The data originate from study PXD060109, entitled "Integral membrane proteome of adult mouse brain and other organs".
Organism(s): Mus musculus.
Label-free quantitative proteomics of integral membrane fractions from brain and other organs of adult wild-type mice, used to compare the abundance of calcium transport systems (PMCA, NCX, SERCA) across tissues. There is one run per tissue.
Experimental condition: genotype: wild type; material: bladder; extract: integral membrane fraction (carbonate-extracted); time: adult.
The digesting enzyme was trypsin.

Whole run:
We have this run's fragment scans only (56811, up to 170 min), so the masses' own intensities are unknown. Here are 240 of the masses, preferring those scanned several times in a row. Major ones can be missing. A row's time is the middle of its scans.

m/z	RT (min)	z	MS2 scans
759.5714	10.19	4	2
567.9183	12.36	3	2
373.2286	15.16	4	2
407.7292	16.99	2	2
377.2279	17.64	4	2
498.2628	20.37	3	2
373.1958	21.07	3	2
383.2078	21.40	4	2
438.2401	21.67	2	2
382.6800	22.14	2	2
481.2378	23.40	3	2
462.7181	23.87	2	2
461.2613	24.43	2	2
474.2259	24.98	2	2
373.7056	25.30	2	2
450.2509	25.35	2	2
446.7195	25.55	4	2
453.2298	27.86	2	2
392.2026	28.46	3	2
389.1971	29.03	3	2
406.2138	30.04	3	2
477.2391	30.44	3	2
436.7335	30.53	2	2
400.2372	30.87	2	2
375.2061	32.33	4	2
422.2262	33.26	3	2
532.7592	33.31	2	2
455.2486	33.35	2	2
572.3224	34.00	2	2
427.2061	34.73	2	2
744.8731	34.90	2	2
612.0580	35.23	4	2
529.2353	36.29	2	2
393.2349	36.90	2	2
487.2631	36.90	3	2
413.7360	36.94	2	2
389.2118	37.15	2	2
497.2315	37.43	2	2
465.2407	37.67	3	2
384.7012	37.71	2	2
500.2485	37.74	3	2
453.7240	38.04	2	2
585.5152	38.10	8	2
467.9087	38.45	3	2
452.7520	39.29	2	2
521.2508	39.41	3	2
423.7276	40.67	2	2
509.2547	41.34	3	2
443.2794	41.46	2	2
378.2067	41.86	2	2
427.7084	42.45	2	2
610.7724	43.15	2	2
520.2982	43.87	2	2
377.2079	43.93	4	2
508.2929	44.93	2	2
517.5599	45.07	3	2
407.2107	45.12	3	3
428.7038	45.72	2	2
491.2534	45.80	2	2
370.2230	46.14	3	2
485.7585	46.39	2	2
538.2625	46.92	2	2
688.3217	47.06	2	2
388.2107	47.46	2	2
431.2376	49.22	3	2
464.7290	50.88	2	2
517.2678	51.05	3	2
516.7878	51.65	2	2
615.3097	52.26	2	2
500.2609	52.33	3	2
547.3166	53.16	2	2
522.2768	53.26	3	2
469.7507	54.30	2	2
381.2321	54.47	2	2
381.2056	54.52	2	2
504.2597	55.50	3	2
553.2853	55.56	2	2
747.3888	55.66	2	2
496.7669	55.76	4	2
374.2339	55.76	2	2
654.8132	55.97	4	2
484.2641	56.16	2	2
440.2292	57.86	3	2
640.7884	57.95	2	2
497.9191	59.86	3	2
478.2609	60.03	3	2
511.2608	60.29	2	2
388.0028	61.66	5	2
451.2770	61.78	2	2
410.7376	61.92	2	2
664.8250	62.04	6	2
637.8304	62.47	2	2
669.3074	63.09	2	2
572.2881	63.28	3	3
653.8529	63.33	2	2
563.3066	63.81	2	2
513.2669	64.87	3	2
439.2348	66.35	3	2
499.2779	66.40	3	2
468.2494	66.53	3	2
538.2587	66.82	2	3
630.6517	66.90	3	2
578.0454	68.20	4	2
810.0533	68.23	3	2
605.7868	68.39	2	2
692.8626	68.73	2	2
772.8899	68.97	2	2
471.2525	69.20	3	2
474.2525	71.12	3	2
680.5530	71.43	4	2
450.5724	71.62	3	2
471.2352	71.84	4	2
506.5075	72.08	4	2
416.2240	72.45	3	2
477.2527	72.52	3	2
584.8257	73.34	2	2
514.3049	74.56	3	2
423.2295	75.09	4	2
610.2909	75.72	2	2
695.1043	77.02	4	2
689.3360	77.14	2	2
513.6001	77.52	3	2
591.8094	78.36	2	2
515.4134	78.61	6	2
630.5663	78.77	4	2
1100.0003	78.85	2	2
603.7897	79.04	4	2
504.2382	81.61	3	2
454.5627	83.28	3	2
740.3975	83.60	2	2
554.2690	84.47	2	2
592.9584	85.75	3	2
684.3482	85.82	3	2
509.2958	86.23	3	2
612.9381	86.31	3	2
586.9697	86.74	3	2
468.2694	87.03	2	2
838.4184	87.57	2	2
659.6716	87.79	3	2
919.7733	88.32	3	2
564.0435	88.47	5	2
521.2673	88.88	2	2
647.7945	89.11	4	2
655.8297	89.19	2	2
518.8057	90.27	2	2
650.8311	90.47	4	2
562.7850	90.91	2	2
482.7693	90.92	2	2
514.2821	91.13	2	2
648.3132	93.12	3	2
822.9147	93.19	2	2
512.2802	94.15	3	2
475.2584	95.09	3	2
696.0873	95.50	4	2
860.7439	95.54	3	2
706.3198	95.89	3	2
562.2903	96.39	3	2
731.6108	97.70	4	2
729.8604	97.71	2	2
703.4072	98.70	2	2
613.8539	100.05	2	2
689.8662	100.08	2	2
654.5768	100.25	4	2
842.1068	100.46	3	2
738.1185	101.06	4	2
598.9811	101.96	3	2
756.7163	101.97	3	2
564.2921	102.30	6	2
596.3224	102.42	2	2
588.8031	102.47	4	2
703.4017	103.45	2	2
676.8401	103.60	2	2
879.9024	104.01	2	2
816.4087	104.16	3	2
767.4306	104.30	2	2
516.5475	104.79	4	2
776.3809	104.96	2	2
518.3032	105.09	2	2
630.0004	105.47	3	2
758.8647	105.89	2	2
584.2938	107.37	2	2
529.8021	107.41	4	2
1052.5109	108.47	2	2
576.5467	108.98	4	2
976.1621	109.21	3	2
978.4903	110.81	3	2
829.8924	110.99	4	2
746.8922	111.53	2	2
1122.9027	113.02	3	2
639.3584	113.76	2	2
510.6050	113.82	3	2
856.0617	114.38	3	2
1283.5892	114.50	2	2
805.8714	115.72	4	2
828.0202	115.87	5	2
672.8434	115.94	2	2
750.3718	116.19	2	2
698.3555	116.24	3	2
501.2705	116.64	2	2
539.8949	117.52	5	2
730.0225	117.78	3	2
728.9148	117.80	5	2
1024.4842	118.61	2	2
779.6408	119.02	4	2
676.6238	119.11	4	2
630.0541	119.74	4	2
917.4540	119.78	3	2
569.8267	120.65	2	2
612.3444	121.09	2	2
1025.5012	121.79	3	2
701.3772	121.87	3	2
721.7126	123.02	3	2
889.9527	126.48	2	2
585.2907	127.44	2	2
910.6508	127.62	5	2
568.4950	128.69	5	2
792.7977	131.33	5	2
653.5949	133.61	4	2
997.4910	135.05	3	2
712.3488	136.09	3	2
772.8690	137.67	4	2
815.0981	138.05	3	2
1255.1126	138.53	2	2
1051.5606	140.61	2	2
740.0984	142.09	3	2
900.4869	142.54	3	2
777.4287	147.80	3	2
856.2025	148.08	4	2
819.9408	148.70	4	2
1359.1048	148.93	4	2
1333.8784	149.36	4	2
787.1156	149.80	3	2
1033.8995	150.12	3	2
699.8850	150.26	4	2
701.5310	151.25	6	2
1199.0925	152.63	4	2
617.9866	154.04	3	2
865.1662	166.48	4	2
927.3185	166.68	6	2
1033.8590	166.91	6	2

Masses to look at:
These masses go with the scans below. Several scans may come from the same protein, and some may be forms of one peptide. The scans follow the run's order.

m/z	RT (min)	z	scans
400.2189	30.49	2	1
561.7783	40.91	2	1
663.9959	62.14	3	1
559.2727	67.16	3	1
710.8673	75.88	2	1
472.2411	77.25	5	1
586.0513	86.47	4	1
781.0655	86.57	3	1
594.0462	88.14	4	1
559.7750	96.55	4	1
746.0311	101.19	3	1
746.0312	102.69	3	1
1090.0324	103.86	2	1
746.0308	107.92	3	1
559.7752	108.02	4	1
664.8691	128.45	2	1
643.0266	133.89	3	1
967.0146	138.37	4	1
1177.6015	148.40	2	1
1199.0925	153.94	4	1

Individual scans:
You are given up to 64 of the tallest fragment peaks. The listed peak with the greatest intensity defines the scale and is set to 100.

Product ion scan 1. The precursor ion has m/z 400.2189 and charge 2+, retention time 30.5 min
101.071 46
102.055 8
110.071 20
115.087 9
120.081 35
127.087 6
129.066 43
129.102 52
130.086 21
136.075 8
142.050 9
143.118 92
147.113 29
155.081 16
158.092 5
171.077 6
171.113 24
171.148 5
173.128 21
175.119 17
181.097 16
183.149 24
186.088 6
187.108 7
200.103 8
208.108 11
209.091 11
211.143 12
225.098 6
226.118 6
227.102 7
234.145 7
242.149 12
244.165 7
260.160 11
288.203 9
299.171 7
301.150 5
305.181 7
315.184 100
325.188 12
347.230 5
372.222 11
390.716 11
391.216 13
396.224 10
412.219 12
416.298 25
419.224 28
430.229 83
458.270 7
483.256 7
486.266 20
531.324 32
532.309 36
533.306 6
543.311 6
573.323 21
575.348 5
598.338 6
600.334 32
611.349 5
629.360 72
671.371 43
Annotation:
147.113	y1
372.222	y4
671.371	y7
129.066	b2
299.171	b4
129.102	y1-H2O
130.086	y1-NH3
483.256	y5-H2O
101.071	a2
391.216	precursor-H2O²⁺
102.055	imm(E)
Call: GAVAEGPAK
Confidence in the match: about even, 50%
From: Metabotropic glutamate receptor 2 (Grm2, Q14BI2), if the peptide is right

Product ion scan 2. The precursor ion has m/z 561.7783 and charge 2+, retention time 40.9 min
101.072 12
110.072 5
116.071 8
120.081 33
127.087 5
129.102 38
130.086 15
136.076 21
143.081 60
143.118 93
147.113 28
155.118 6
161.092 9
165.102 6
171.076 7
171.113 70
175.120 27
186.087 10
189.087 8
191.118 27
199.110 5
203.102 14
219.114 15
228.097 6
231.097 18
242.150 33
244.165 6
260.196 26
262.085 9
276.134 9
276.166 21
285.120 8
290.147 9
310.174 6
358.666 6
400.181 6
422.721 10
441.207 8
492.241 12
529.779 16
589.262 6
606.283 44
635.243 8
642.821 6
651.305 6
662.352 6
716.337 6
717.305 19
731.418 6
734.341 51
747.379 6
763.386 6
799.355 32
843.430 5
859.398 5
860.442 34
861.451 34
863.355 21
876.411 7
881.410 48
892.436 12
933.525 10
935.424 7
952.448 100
Annotation:
175.120	y1
276.166	y2
492.241	y4
606.283	y5
734.341	y6
881.410	y7
441.207	y7²⁺
952.448	y8
171.113	b2
242.150	b3
589.262	y5-NH3
716.337	y6-H2O
358.666	y6-H2O²⁺
935.424	y8-NH3
143.118	a2
191.118	int AF-CO
203.102	int Q[Deamidated]T-CO
219.114	int AF
231.097	int Q[Deamidated]T
276.134	int FQ
101.072	imm(Q)
120.081	imm(F)
Call: AVAFQNSQ[Deamidated]TR
Confidence in the match: highly likely, 95%
From: Cytochrome b-c1 complex subunit 2, mitochondrial (Uqcrc2, Q9DB77)

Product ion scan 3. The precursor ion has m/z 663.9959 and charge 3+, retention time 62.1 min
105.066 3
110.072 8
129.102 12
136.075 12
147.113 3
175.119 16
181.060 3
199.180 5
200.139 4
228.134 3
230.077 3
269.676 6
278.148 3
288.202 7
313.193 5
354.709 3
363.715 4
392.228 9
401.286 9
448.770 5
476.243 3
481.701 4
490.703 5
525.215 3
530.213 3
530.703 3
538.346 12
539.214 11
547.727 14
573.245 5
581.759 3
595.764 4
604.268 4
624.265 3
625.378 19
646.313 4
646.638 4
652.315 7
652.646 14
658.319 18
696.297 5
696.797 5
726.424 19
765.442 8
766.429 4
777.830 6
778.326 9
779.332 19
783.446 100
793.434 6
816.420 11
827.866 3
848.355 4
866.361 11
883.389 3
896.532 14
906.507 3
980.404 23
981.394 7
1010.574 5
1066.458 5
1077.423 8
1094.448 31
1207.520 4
Annotation:
175.119	y1
288.202	y2
401.286	y3
538.346	y4
269.676	y4²⁺
625.378	y5
313.193	y5²⁺
726.424	y6
363.715	y6²⁺
783.446	y7
392.228	y7²⁺
896.532	y8
448.770	y8²⁺
1010.574	y9
779.332	b7
866.361	b8
980.404	b9
490.703	b9²⁺
1094.448	b10
547.727	b10²⁺
1207.520	b11
604.268	b11²⁺
354.709	y6-H2O²⁺
765.442	y7-H2O
848.355	b8-H2O
481.701	b9-H2O²⁺
1077.423	b10-NH3
539.214	b10-NH3²⁺
624.265	b12-NH3²⁺
1066.458	a10
658.319	precursor-NH3³⁺
200.139	int NL-CO
228.134	int NL
110.072	imm(H)
136.075	imm(Y)
Call: AGSRYEDSNNLGTSHLLR
Confidence in the match: almost certain, 99%
From: Cytochrome b-c1 complex subunit 2, mitochondrial (Uqcrc2, Q9DB77)

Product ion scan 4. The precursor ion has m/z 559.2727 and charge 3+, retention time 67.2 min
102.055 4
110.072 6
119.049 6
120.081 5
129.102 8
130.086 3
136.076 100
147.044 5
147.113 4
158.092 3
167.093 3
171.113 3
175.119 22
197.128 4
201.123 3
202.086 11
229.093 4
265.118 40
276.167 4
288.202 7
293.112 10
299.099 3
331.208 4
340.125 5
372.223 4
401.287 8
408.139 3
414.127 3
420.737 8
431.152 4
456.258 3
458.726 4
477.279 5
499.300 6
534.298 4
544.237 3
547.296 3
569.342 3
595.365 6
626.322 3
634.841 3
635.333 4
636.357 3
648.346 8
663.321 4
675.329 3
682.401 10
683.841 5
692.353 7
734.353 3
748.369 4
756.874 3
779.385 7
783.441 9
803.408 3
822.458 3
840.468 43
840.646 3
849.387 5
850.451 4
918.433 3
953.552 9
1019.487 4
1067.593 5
Compared with scan 3, this peptide measures about 314.17 Da lighter. Recurring here: scan 3's y1, y2 and y3.
Annotation:
175.119	y1
288.202	y2
401.287	y3
595.365	y4
682.401	y5
783.441	y6
840.468	y7
420.737	y7²⁺
953.552	y8
477.279	y8²⁺
1067.593	y9
534.298	y9²⁺
634.841	y11²⁺
692.353	y12²⁺
756.874	y13²⁺
293.112	b2
408.139	b3
158.092	y1-NH3
822.458	y7-H2O
626.322	y11-NH3²⁺
683.841	y12-NH3²⁺
748.369	y13-NH3²⁺
265.118	a2
171.113	int LG
229.093	int NN
431.152	int DSNN
102.055	imm(E)
110.072	imm(H)
136.076	imm(Y)
Call: YEDSNNLGTSH[Carbamidomethyl]LLR
Confidence in the match: highly likely, 90%
From: Cytochrome b-c1 complex subunit 2, mitochondrial (Uqcrc2, Q9DB77)

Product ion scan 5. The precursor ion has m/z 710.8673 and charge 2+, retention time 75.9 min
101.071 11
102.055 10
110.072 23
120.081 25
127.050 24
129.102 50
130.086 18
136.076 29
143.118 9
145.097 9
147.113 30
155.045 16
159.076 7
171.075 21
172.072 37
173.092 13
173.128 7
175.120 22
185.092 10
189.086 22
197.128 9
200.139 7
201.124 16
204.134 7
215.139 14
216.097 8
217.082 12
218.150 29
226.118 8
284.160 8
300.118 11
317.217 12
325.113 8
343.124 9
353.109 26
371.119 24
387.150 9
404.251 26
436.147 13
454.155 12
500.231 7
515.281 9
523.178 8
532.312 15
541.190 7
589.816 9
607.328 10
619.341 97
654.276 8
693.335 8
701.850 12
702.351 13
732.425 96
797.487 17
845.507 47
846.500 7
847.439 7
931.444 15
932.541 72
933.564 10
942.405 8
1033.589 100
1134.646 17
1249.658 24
Annotation:
147.113	y1
218.150	y2
317.217	y3
404.251	y4
532.312	y5
619.341	y6
732.425	y7
845.507	y8
932.541	y9
1033.589	y10
1134.646	y11
1249.658	y12
172.072	b2
129.102	y1-H2O
130.086	y1-NH3
200.139	y2-H2O
201.124	y2-NH3
515.281	y5-NH3
155.045	b2-NH3
371.119	b4-NH3
702.351	precursor-NH3²⁺
171.075	int TS-H2O
189.086	int TS
216.097	int SQ
217.082	int N[Deamidated]T
101.071	imm(Q)
Call: GNN[Deamidated]TTSLLSQSVAK
Confidence in the match: almost certain, 99%
From: Cytochrome b-c1 complex subunit 2, mitochondrial (Uqcrc2, Q9DB77)

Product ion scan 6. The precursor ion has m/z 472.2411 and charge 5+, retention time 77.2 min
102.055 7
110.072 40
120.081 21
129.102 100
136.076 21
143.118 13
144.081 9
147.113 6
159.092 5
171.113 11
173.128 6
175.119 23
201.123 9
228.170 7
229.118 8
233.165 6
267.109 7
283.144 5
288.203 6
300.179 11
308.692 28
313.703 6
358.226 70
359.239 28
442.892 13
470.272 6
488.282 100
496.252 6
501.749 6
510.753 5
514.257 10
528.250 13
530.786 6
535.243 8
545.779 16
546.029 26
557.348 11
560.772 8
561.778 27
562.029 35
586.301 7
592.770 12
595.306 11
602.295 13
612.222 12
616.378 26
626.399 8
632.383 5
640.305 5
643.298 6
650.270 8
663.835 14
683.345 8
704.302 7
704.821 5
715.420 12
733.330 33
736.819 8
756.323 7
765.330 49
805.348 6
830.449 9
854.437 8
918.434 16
Annotation:
175.119	y1
288.203	y2
359.239	y3
488.282	y4
616.378	y5
308.692	y5²⁺
358.226	y6²⁺
530.786	y9²⁺
595.306	y10²⁺
663.835	y11²⁺
442.892	y11³⁺
171.113	b2
918.434	b8
470.272	y4-H2O
300.179	y5-NH3²⁺
586.301	y10-H2O²⁺
854.437	b8-CH4SO
640.305	b11-H2O²⁺
143.118	a2
228.170	int VK
267.109	int HE
102.055	imm(E)
110.072	imm(H)
Call: LGLM[Oxidation]RDDTLHETEDVKEAIR
Confidence in the match: almost certain, 99%
From: Cytochrome b-c1 complex subunit 7 (Uqcrb, Q9D855)

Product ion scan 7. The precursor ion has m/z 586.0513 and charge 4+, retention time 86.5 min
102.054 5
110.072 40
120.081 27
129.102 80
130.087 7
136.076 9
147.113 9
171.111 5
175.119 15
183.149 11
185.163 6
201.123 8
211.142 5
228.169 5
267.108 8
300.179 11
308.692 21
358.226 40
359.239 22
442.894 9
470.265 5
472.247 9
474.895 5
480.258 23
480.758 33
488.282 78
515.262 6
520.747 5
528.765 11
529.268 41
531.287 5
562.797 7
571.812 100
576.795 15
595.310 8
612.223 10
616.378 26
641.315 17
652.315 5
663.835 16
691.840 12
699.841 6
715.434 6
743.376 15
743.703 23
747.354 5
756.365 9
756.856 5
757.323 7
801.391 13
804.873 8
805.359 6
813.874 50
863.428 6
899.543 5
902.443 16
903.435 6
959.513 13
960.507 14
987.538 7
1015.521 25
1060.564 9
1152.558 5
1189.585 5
Compared with scan 6, this peptide measures about 15.99 Da lighter. The peaks in common include scan 6's y3, y4, y5, y5²⁺, y6²⁺, y10²⁺, y11²⁺ and y11³⁺. Shifted by that mass: scan 6's b8 to 902.443.
Annotation:
175.119	y1
359.239	y3
488.282	y4
616.378	y5
308.692	y5²⁺
358.226	y6²⁺
959.513	y8
480.258	y8²⁺
1060.564	y9
595.310	y10²⁺
663.835	y11²⁺
442.894	y11³⁺
743.376	y19³⁺
171.111	b2
801.391	b7
902.443	b8
1015.521	b9
576.795	b10²⁺
641.315	b11²⁺
691.840	b12²⁺
756.365	b13²⁺
813.874	b14²⁺
470.265	y4-H2O
300.179	y5-NH3²⁺
747.354	b13-H2O²⁺
804.873	b14-H2O²⁺
805.359	b14-NH3²⁺
228.169	int VK
267.108	int HE
102.054	imm(E)
110.072	imm(H)
960.507	y8 iso1
Call: LGLMRDDTLHETEDVKEAIR
Confidence in the match: almost certain, 99%
From: Cytochrome b-c1 complex subunit 7 (Uqcrb, Q9D855)

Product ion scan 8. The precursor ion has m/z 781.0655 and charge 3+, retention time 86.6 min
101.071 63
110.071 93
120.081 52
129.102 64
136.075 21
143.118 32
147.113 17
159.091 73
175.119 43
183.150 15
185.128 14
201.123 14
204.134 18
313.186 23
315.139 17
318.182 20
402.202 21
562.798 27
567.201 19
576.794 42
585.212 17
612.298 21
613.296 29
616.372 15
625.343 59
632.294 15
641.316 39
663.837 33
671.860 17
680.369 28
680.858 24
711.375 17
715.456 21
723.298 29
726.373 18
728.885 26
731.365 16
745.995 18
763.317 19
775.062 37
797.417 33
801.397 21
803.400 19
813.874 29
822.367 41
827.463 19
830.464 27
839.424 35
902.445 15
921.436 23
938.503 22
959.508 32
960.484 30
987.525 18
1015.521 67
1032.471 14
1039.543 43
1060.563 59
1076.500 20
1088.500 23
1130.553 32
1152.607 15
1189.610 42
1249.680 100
Same neutral mass as scan 7, at another charge and at about the same time. Shared peaks include scan 7's b10²⁺, b11²⁺, b14²⁺, y1, y5, y8, y9 and y11²⁺.
Annotation:
175.119	y1
616.372	y5
715.456	y6
830.464	y7
959.508	y8
1060.563	y9
1189.610	y10
663.837	y11²⁺
801.397	b7
902.445	b8
1015.521	b9
576.794	b10²⁺
641.316	b11²⁺
813.874	b14²⁺
711.375	y12-H2O²⁺
143.118	a2
987.525	a9
775.062	precursor-H2O³⁺
110.071	imm(H)
Call: LGLMRDDTLHETEDVKEAIR
Confidence in the match: almost certain, 99%
From: Cytochrome b-c1 complex subunit 7 (Uqcrb, Q9D855)

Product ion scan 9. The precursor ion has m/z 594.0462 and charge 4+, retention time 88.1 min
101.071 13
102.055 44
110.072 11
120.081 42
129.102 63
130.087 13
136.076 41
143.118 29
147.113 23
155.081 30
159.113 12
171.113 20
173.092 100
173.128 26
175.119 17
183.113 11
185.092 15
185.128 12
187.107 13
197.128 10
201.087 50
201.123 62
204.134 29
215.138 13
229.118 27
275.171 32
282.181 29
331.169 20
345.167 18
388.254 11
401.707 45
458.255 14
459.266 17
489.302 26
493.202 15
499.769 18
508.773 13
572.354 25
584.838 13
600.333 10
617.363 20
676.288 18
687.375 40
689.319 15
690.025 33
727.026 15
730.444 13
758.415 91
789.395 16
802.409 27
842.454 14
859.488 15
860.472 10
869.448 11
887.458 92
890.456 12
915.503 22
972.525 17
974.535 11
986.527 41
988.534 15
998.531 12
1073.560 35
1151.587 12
Annotation: no assignments
Call: unassigned

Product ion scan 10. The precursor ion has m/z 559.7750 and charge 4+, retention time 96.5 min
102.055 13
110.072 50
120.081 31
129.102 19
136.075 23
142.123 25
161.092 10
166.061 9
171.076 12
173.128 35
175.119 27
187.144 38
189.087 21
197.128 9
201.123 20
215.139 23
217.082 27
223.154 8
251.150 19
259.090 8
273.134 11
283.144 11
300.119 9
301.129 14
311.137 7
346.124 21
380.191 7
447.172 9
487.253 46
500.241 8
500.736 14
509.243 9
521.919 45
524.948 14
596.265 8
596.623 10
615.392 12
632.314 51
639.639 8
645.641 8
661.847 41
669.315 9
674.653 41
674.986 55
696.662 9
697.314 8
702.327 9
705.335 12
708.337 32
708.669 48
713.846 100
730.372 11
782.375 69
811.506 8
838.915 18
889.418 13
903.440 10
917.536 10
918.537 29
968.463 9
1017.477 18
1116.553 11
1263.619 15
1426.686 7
Annotation:
175.119	y1
889.418	y7
1017.477	y8
509.243	y8²⁺
1116.553	y9
1263.619	y10
632.314	y10²⁺
1426.686	y11
713.846	y11²⁺
782.375	y12²⁺
521.919	y12³⁺
838.915	y13²⁺
903.440	y14²⁺
645.641	y15³⁺
674.653	y16³⁺
708.337	y17³⁺
215.139	b2
500.241	y8-H2O²⁺
500.736	y8-NH3²⁺
705.335	y11-NH3²⁺
197.128	b2-H2O
187.144	a2
161.092	int TS-CO
171.076	int TS-H2O
189.087	int TS
217.082	int SE
223.154	int LH-CO
251.150	int LH
259.090	int EE
273.134	int HY-CO
283.144	int YF-CO
301.129	int HY
311.137	int YF
346.124	int SEE
380.191	int ELH
447.172	int TSEE
102.055	imm(E)
110.072	imm(H)
120.081	imm(F)
136.075	imm(Y)
674.986	y16³⁺ iso1
708.669	y17³⁺ iso1
Call: ITSEELHYFVQNH[Carbamidomethyl]FTSAR
Confidence in the match: more likely than not, 70%
From: Cytochrome b-c1 complex subunit 2, mitochondrial (Uqcrc2, Q9DB77), if the peptide is right

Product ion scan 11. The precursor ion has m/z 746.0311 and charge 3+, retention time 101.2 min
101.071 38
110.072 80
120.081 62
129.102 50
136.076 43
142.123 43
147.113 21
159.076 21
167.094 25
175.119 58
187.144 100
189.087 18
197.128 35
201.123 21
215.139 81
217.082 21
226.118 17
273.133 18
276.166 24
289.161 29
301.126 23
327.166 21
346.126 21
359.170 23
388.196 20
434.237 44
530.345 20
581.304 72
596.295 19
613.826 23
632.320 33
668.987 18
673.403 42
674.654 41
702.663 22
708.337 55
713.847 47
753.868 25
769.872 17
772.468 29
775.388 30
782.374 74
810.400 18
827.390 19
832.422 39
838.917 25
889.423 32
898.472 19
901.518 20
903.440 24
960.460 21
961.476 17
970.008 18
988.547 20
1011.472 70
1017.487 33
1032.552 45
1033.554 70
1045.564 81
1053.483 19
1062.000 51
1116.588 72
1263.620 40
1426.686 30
Annotation:
175.119	y1
434.237	y4
581.304	y5
775.388	y6
388.196	y6²⁺
889.423	y7
1017.487	y8
1263.620	y10
632.320	y10²⁺
1426.686	y11
713.847	y11²⁺
782.374	y12²⁺
838.917	y13²⁺
903.440	y14²⁺
1011.472	y16²⁺
674.654	y16³⁺
1062.000	y17²⁺
708.337	y17³⁺
215.139	b2
810.400	b7
1053.483	y17-NH3²⁺
197.128	b2-H2O
187.144	a2
159.076	int SA
189.087	int TS
217.082	int SE
346.126	int SEE
101.071	imm(Q)
110.072	imm(H)
120.081	imm(F)
136.076	imm(Y)
Call: ITSEELHYFVQNH[Carbamidomethyl]FTSAR
Confidence in the match: highly likely, 90%
From: Cytochrome b-c1 complex subunit 2, mitochondrial (Uqcrc2, Q9DB77)

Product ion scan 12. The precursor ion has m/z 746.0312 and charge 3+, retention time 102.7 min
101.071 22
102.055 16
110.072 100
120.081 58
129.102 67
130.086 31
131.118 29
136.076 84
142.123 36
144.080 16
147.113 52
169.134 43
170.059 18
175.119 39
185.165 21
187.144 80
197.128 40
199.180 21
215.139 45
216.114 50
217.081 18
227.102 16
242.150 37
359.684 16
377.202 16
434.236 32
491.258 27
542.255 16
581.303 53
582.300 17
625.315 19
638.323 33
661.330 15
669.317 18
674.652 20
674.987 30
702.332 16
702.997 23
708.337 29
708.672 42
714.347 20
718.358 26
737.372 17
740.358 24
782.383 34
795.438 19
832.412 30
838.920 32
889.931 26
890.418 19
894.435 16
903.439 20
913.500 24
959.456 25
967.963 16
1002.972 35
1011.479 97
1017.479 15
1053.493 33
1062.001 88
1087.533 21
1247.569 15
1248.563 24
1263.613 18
Annotation: no assignments
Call: no peptide assigned

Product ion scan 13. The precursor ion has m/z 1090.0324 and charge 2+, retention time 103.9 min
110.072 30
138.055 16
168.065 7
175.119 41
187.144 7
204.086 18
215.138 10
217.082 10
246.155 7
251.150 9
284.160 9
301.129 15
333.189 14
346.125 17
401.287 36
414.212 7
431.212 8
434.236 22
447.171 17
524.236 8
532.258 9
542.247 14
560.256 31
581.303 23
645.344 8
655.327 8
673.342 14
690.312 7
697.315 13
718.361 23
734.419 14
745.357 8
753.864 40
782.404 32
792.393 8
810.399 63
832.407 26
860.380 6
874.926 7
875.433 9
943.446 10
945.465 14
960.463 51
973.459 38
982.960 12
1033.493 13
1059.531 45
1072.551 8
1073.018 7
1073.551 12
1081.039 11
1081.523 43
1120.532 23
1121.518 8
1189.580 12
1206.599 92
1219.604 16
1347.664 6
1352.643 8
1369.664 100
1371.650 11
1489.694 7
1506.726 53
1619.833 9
Against scan 11, this peptide measures about 57.02 Da lighter. Shared peaks include scan 11's b2, b7, y1, y4 and y5. Moved by the same mass: that scan's y6 to 718.361, y7 to 832.407, y8 to 960.463, y10 to 1206.599, y11 to 1369.664.
Annotation:
175.119	y1
246.155	y2
333.189	y3
434.236	y4
581.303	y5
718.361	y6
832.407	y7
960.463	y8
1059.531	y9
1206.599	y10
1369.664	y11
1506.726	y12
753.864	y12²⁺
874.926	y14²⁺
982.960	y16²⁺
1033.493	y17²⁺
215.138	b2
431.212	b4
560.256	b5
673.342	b6
810.399	b7
973.459	b8
1120.532	b9
1219.604	b10
1347.664	b11
943.446	y8-NH3
1189.580	y10-NH3
1352.643	y11-NH3
1489.694	y12-NH3
745.357	y12-NH3²⁺
284.160	b3-H2O
542.247	b5-H2O
655.327	b6-H2O
792.393	b7-H2O
187.144	a2
532.258	a5
645.344	a6
782.404	a7
945.465	a8
1081.039	precursor-H2O²⁺
1081.523	precursor-NH3²⁺
217.082	int SE
251.150	int LH
301.129	int HY
346.125	int SEE
414.212	int LHY
447.171	int TSEE
110.072	imm(H)
875.433	y14²⁺ iso1
Call: ITSEELHYFVQNHFTSAR
Confidence in the match: almost certain, 99%
From: Cytochrome b-c1 complex subunit 2, mitochondrial (Uqcrc2, Q9DB77)

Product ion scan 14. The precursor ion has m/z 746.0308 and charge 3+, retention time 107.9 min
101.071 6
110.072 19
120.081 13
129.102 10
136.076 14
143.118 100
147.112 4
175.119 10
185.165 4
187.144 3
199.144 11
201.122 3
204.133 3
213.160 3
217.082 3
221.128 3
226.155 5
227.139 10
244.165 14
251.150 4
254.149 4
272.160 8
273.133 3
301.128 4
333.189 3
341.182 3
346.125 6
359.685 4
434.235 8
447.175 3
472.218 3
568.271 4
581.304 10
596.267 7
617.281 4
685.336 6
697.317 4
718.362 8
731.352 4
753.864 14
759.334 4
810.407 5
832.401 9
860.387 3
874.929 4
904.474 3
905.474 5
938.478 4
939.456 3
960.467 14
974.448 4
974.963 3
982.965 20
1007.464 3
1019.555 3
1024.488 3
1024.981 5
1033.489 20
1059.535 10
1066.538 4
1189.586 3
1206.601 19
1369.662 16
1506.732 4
Same precursor as scan 11, but 7 min later. A modification may sit on another residue here, which would move the fragments between the two sites. Recurring here: that scan's y1, y4 and y5.
Annotation:
175.119	y1
333.189	y3
434.235	y4
581.304	y5
718.362	y6
359.685	y6²⁺
832.401	y7
960.467	y8
1059.535	y9
1206.601	y10
1369.662	y11
685.336	y11²⁺
1506.732	y12
753.864	y12²⁺
810.407	y13²⁺
874.929	y14²⁺
939.456	y15²⁺
982.965	y16²⁺
1033.489	y17²⁺
272.160	b2
617.281	b5
472.218	y8-NH3²⁺
1189.586	y10-NH3
974.448	y16-NH3²⁺
1024.488	y17-H2O²⁺
1024.981	y17-NH3²⁺
254.149	b2-H2O
341.182	b3-H2O
143.118	a1
244.165	a2
217.082	int SE
251.150	int LH
273.133	int HY-CO
301.128	int HY
346.125	int SEE
447.175	int TSEE
101.071	imm(Q)
110.072	imm(H)
120.081	imm(F)
136.076	imm(Y)
Call: [Carbamidomethyl]-ITSEELHYFVQNHFTSAR
Confidence in the match: highly likely, 85%
From: Cytochrome b-c1 complex subunit 2, mitochondrial (Uqcrc2, Q9DB77)

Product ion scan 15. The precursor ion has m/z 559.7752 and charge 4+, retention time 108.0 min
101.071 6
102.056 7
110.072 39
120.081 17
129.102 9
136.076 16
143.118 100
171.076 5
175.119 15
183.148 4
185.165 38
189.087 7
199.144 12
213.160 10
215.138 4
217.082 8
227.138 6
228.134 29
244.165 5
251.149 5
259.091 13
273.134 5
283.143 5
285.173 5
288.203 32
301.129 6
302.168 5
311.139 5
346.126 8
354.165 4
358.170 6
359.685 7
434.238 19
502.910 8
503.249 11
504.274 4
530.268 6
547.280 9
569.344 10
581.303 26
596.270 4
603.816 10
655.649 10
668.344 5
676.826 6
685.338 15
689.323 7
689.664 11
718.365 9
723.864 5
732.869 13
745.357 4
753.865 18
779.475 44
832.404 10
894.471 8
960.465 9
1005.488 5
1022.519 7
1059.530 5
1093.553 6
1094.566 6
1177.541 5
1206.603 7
Annotation:
175.119	y1
434.238	y4
581.303	y5
718.365	y6
359.685	y6²⁺
832.404	y7
960.465	y8
1059.530	y9
530.268	y9²⁺
1206.603	y10
685.338	y11²⁺
753.865	y12²⁺
502.910	y12³⁺
215.138	b2
302.168	b3
1177.541	b9
676.826	y11-NH3²⁺
745.357	y12-NH3²⁺
101.071	imm(Q)
102.056	imm(E)
110.072	imm(H)
120.081	imm(F)
136.076	imm(Y)
503.249	y12³⁺ iso1
Call: ITSEE[Carbamidomethyl]LHYFVQNHFTSAR
Confidence in the match: less likely, 30%
Other contenders: ITSE[Carbamidomethyl]ELHYFVQNHFTSAR [less likely, 30%]
From: Cytochrome b-c1 complex subunit 2, mitochondrial (Uqcrc2, Q9DB77), if the peptide is right

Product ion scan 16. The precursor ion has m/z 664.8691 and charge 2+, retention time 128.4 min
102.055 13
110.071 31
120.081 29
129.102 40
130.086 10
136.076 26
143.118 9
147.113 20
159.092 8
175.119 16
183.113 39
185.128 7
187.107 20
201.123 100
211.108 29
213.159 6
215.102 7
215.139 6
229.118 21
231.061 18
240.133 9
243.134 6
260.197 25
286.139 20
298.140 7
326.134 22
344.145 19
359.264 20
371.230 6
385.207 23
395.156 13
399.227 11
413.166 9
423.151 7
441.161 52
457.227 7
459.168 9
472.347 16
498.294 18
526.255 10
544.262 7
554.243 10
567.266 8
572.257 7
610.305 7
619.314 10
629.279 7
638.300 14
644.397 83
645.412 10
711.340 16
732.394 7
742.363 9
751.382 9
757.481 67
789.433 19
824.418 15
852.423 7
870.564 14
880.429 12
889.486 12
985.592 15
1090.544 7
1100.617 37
Annotation:
147.113	y1
260.197	y2
359.264	y3
472.347	y4
644.397	y6
757.481	y7
870.564	y8
985.592	y9
1100.617	y10
229.118	b2
344.145	b3
459.168	b4
572.257	b5
742.363	b7
129.102	y1-H2O
130.086	y1-NH3
211.108	b2-H2O
326.134	b3-H2O
441.161	b4-H2O
554.243	b5-H2O
102.055	a1
201.123	a2
544.262	a5
187.107	int VD-CO
213.159	int IV
215.102	int VD
231.061	int DD
286.139	int IGD
385.207	int GDIV
457.227	int DDLI
Call: EVDDLIGDIVLK
Confidence in the match: almost certain, 99%
From: Bis(5'-adenosyl)-triphosphatase enpp4 (Enpp4, Q8BTJ4)

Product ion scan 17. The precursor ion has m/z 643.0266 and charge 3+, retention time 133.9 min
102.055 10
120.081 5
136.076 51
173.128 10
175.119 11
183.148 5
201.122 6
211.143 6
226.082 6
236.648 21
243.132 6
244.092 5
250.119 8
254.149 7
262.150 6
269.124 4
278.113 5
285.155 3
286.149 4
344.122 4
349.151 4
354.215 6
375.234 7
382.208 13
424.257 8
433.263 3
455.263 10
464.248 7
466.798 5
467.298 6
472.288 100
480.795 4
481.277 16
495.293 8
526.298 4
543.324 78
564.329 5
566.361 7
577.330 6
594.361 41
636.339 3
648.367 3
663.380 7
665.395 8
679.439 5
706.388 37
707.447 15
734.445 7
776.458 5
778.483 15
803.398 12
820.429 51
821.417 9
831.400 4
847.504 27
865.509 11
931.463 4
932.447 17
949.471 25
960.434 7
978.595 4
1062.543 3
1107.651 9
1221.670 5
Annotation:
175.119	y1
262.150	y2
375.234	y3
472.288	y4
236.648	y4²⁺
543.324	y5
706.388	y6
820.429	y7
949.471	y8
211.143	b2
382.208	b4
495.293	b5
594.361	b6
707.447	b7
778.483	b8
865.509	b9
978.595	b10
1107.651	b11
1221.670	b12
455.263	y4-NH3
526.298	y5-NH3
803.398	y7-NH3
931.463	y8-H2O
932.447	y8-NH3
577.330	b6-NH3
847.504	b9-H2O
183.148	a2
354.215	a4
467.298	a5
566.361	a6
173.128	int SL-CO
201.122	int SL
226.082	int EN-H2O
243.132	int LE
244.092	int EN
250.119	int NY-CO
269.124	int PNG
278.113	int NY
285.155	int NGL
349.151	int NYA
481.277	int PNGLV
102.055	imm(E)
136.076	imm(Y)
Call: LPNGLVIASLENYAPLSR
Confidence in the match: almost certain, 99%
From: Cytochrome b-c1 complex subunit 2, mitochondrial (Uqcrc2, Q9DB77)

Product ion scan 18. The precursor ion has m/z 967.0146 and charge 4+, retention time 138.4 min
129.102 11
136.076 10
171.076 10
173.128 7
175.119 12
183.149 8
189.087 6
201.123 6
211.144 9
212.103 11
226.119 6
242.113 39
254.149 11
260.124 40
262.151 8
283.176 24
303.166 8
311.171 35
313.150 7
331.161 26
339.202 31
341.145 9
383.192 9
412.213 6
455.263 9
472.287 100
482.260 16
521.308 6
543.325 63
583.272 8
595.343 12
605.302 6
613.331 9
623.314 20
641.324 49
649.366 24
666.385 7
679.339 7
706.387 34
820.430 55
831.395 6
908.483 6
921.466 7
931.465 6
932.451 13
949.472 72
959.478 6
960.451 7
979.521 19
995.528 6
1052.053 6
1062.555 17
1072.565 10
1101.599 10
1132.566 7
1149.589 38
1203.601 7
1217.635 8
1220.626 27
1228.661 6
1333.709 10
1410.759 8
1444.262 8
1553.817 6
Against scan 17, this peptide measures about 1937.97 Da heavier. Shared peaks include that scan's y1, y2, y4, y5, y6, y7 and y8.
Annotation:
175.119	y1
262.151	y2
472.287	y4
543.325	y5
706.387	y6
820.430	y7
949.472	y8
1062.555	y9
1149.589	y10
1220.626	y11
1333.709	y12
189.087	b2
260.124	b3
331.161	b4
641.324	b8
979.521	b11
455.263	y4-NH3
931.465	y8-H2O
932.451	y8-NH3
1132.566	y10-NH3
1203.601	y11-NH3
171.076	b2-H2O
242.113	b3-H2O
313.150	b4-H2O
623.314	b8-H2O
303.166	a4
613.331	a8
173.128	int SL-CO
183.149	int PL-CO
201.123	int SL
211.144	int PL
212.103	int PGG
226.119	int QP
254.149	int GVP
311.171	int PGGV
339.202	int PLQ
341.145	int PQD
383.192	int LPN[Deamidated]G
482.260	int PN[Deamidated]GLV
521.308	int PGGVPL
583.272	int PQDLE
595.343	int PN[Deamidated]GLVI
679.339	int PLQPQD
136.076	imm(Y)
Call: TSAAPGGVPLQPQDLEFTKLPN[Deamidated]GLVIASLENYAPLSR
Confidence in the match: more likely than not, 65%
From: Cytochrome b-c1 complex subunit 2, mitochondrial (Uqcrc2, Q9DB77), if the peptide is right

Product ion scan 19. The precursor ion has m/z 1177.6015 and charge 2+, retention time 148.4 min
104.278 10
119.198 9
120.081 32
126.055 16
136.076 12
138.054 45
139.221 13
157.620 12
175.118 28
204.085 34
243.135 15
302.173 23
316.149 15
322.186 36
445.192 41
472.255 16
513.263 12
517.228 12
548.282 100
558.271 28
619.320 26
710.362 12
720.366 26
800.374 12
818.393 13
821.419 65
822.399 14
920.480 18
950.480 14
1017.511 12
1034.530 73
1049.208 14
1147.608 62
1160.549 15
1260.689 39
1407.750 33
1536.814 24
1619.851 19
Annotation:
175.118	y1
322.186	y2
548.282	y4
619.320	y5
720.366	y6
821.419	y7
920.480	y8
1034.530	y9
1147.608	y10
1260.689	y11
1407.750	y12
1536.814	y13
316.149	b3
445.192	b4
558.271	b5
818.393	b7
800.374	b7-H2O
243.135	int IE
120.081	imm(F)
Call: SDIEILM[Oxidation]EFLLNVTTAPEFR
Confidence in the match: almost certain, 99%
From: Cytochrome b-c1 complex subunit 2, mitochondrial (Uqcrc2, Q9DB77)

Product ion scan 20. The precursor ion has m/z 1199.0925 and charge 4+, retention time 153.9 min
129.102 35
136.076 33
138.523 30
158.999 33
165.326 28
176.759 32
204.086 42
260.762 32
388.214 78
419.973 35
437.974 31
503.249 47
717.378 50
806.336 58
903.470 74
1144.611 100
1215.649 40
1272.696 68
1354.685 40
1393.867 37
Annotation: no assignments
Call: no peptide assigned

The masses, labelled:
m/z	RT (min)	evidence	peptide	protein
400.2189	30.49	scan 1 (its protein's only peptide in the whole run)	GAVAEGPAK (uncertain)	Grm2, if the peptide is right (rests on one peptide)
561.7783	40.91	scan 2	AVAFQNSQ[Deamidated]TR	Uqcrc2
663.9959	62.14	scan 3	AGSRYEDSNNLGTSHLLR	Uqcrc2
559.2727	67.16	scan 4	YEDSNNLGTSH[Carbamidomethyl]LLR	Uqcrc2
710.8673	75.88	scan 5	GNN[Deamidated]TTSLLSQSVAK	Uqcrc2
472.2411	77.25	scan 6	LGLM[Oxidation]RDDTLHETEDVKEAIR	Uqcrb
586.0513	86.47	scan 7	LGLMRDDTLHETEDVKEAIR	Uqcrb
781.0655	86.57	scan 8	LGLMRDDTLHETEDVKEAIR	Uqcrb
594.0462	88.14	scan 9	unassigned	-
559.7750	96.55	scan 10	ITSEELHYFVQNH[Carbamidomethyl]FTSAR (uncertain)	Uqcrc2, if the peptide is right
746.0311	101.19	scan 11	ITSEELHYFVQNH[Carbamidomethyl]FTSAR	Uqcrc2
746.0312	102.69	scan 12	unassigned	-
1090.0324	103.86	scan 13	ITSEELHYFVQNHFTSAR	Uqcrc2
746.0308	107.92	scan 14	[Carbamidomethyl]-ITSEELHYFVQNHFTSAR	Uqcrc2
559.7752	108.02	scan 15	ITSEE[Carbamidomethyl]LHYFVQNHFTSAR (only a guess)	Uqcrc2, if the peptide is right
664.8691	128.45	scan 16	EVDDLIGDIVLK	Enpp4
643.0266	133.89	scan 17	LPNGLVIASLENYAPLSR	Uqcrc2
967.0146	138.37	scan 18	TSAAPGGVPLQPQDLEFTKLPN[Deamidated]GLVIASLENYAPLSR (uncertain)	Uqcrc2, if the peptide is right
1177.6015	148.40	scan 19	SDIEILM[Oxidation]EFLLNVTTAPEFR	Uqcrc2
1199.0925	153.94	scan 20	unassigned	-

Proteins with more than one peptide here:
- Scans 2, 3, 4, 5, 11, 13, 14, 17 and 19: 7 peptides of Cytochrome b-c1 complex subunit 2, mitochondrial (Uqcrc2, Q9DB77). These scans cover residues 43-60, 67-84, 128-147, 163-172, 200-217 and 302-315 of its 453 residues. Scans 10, 15 and 18 may belong here too.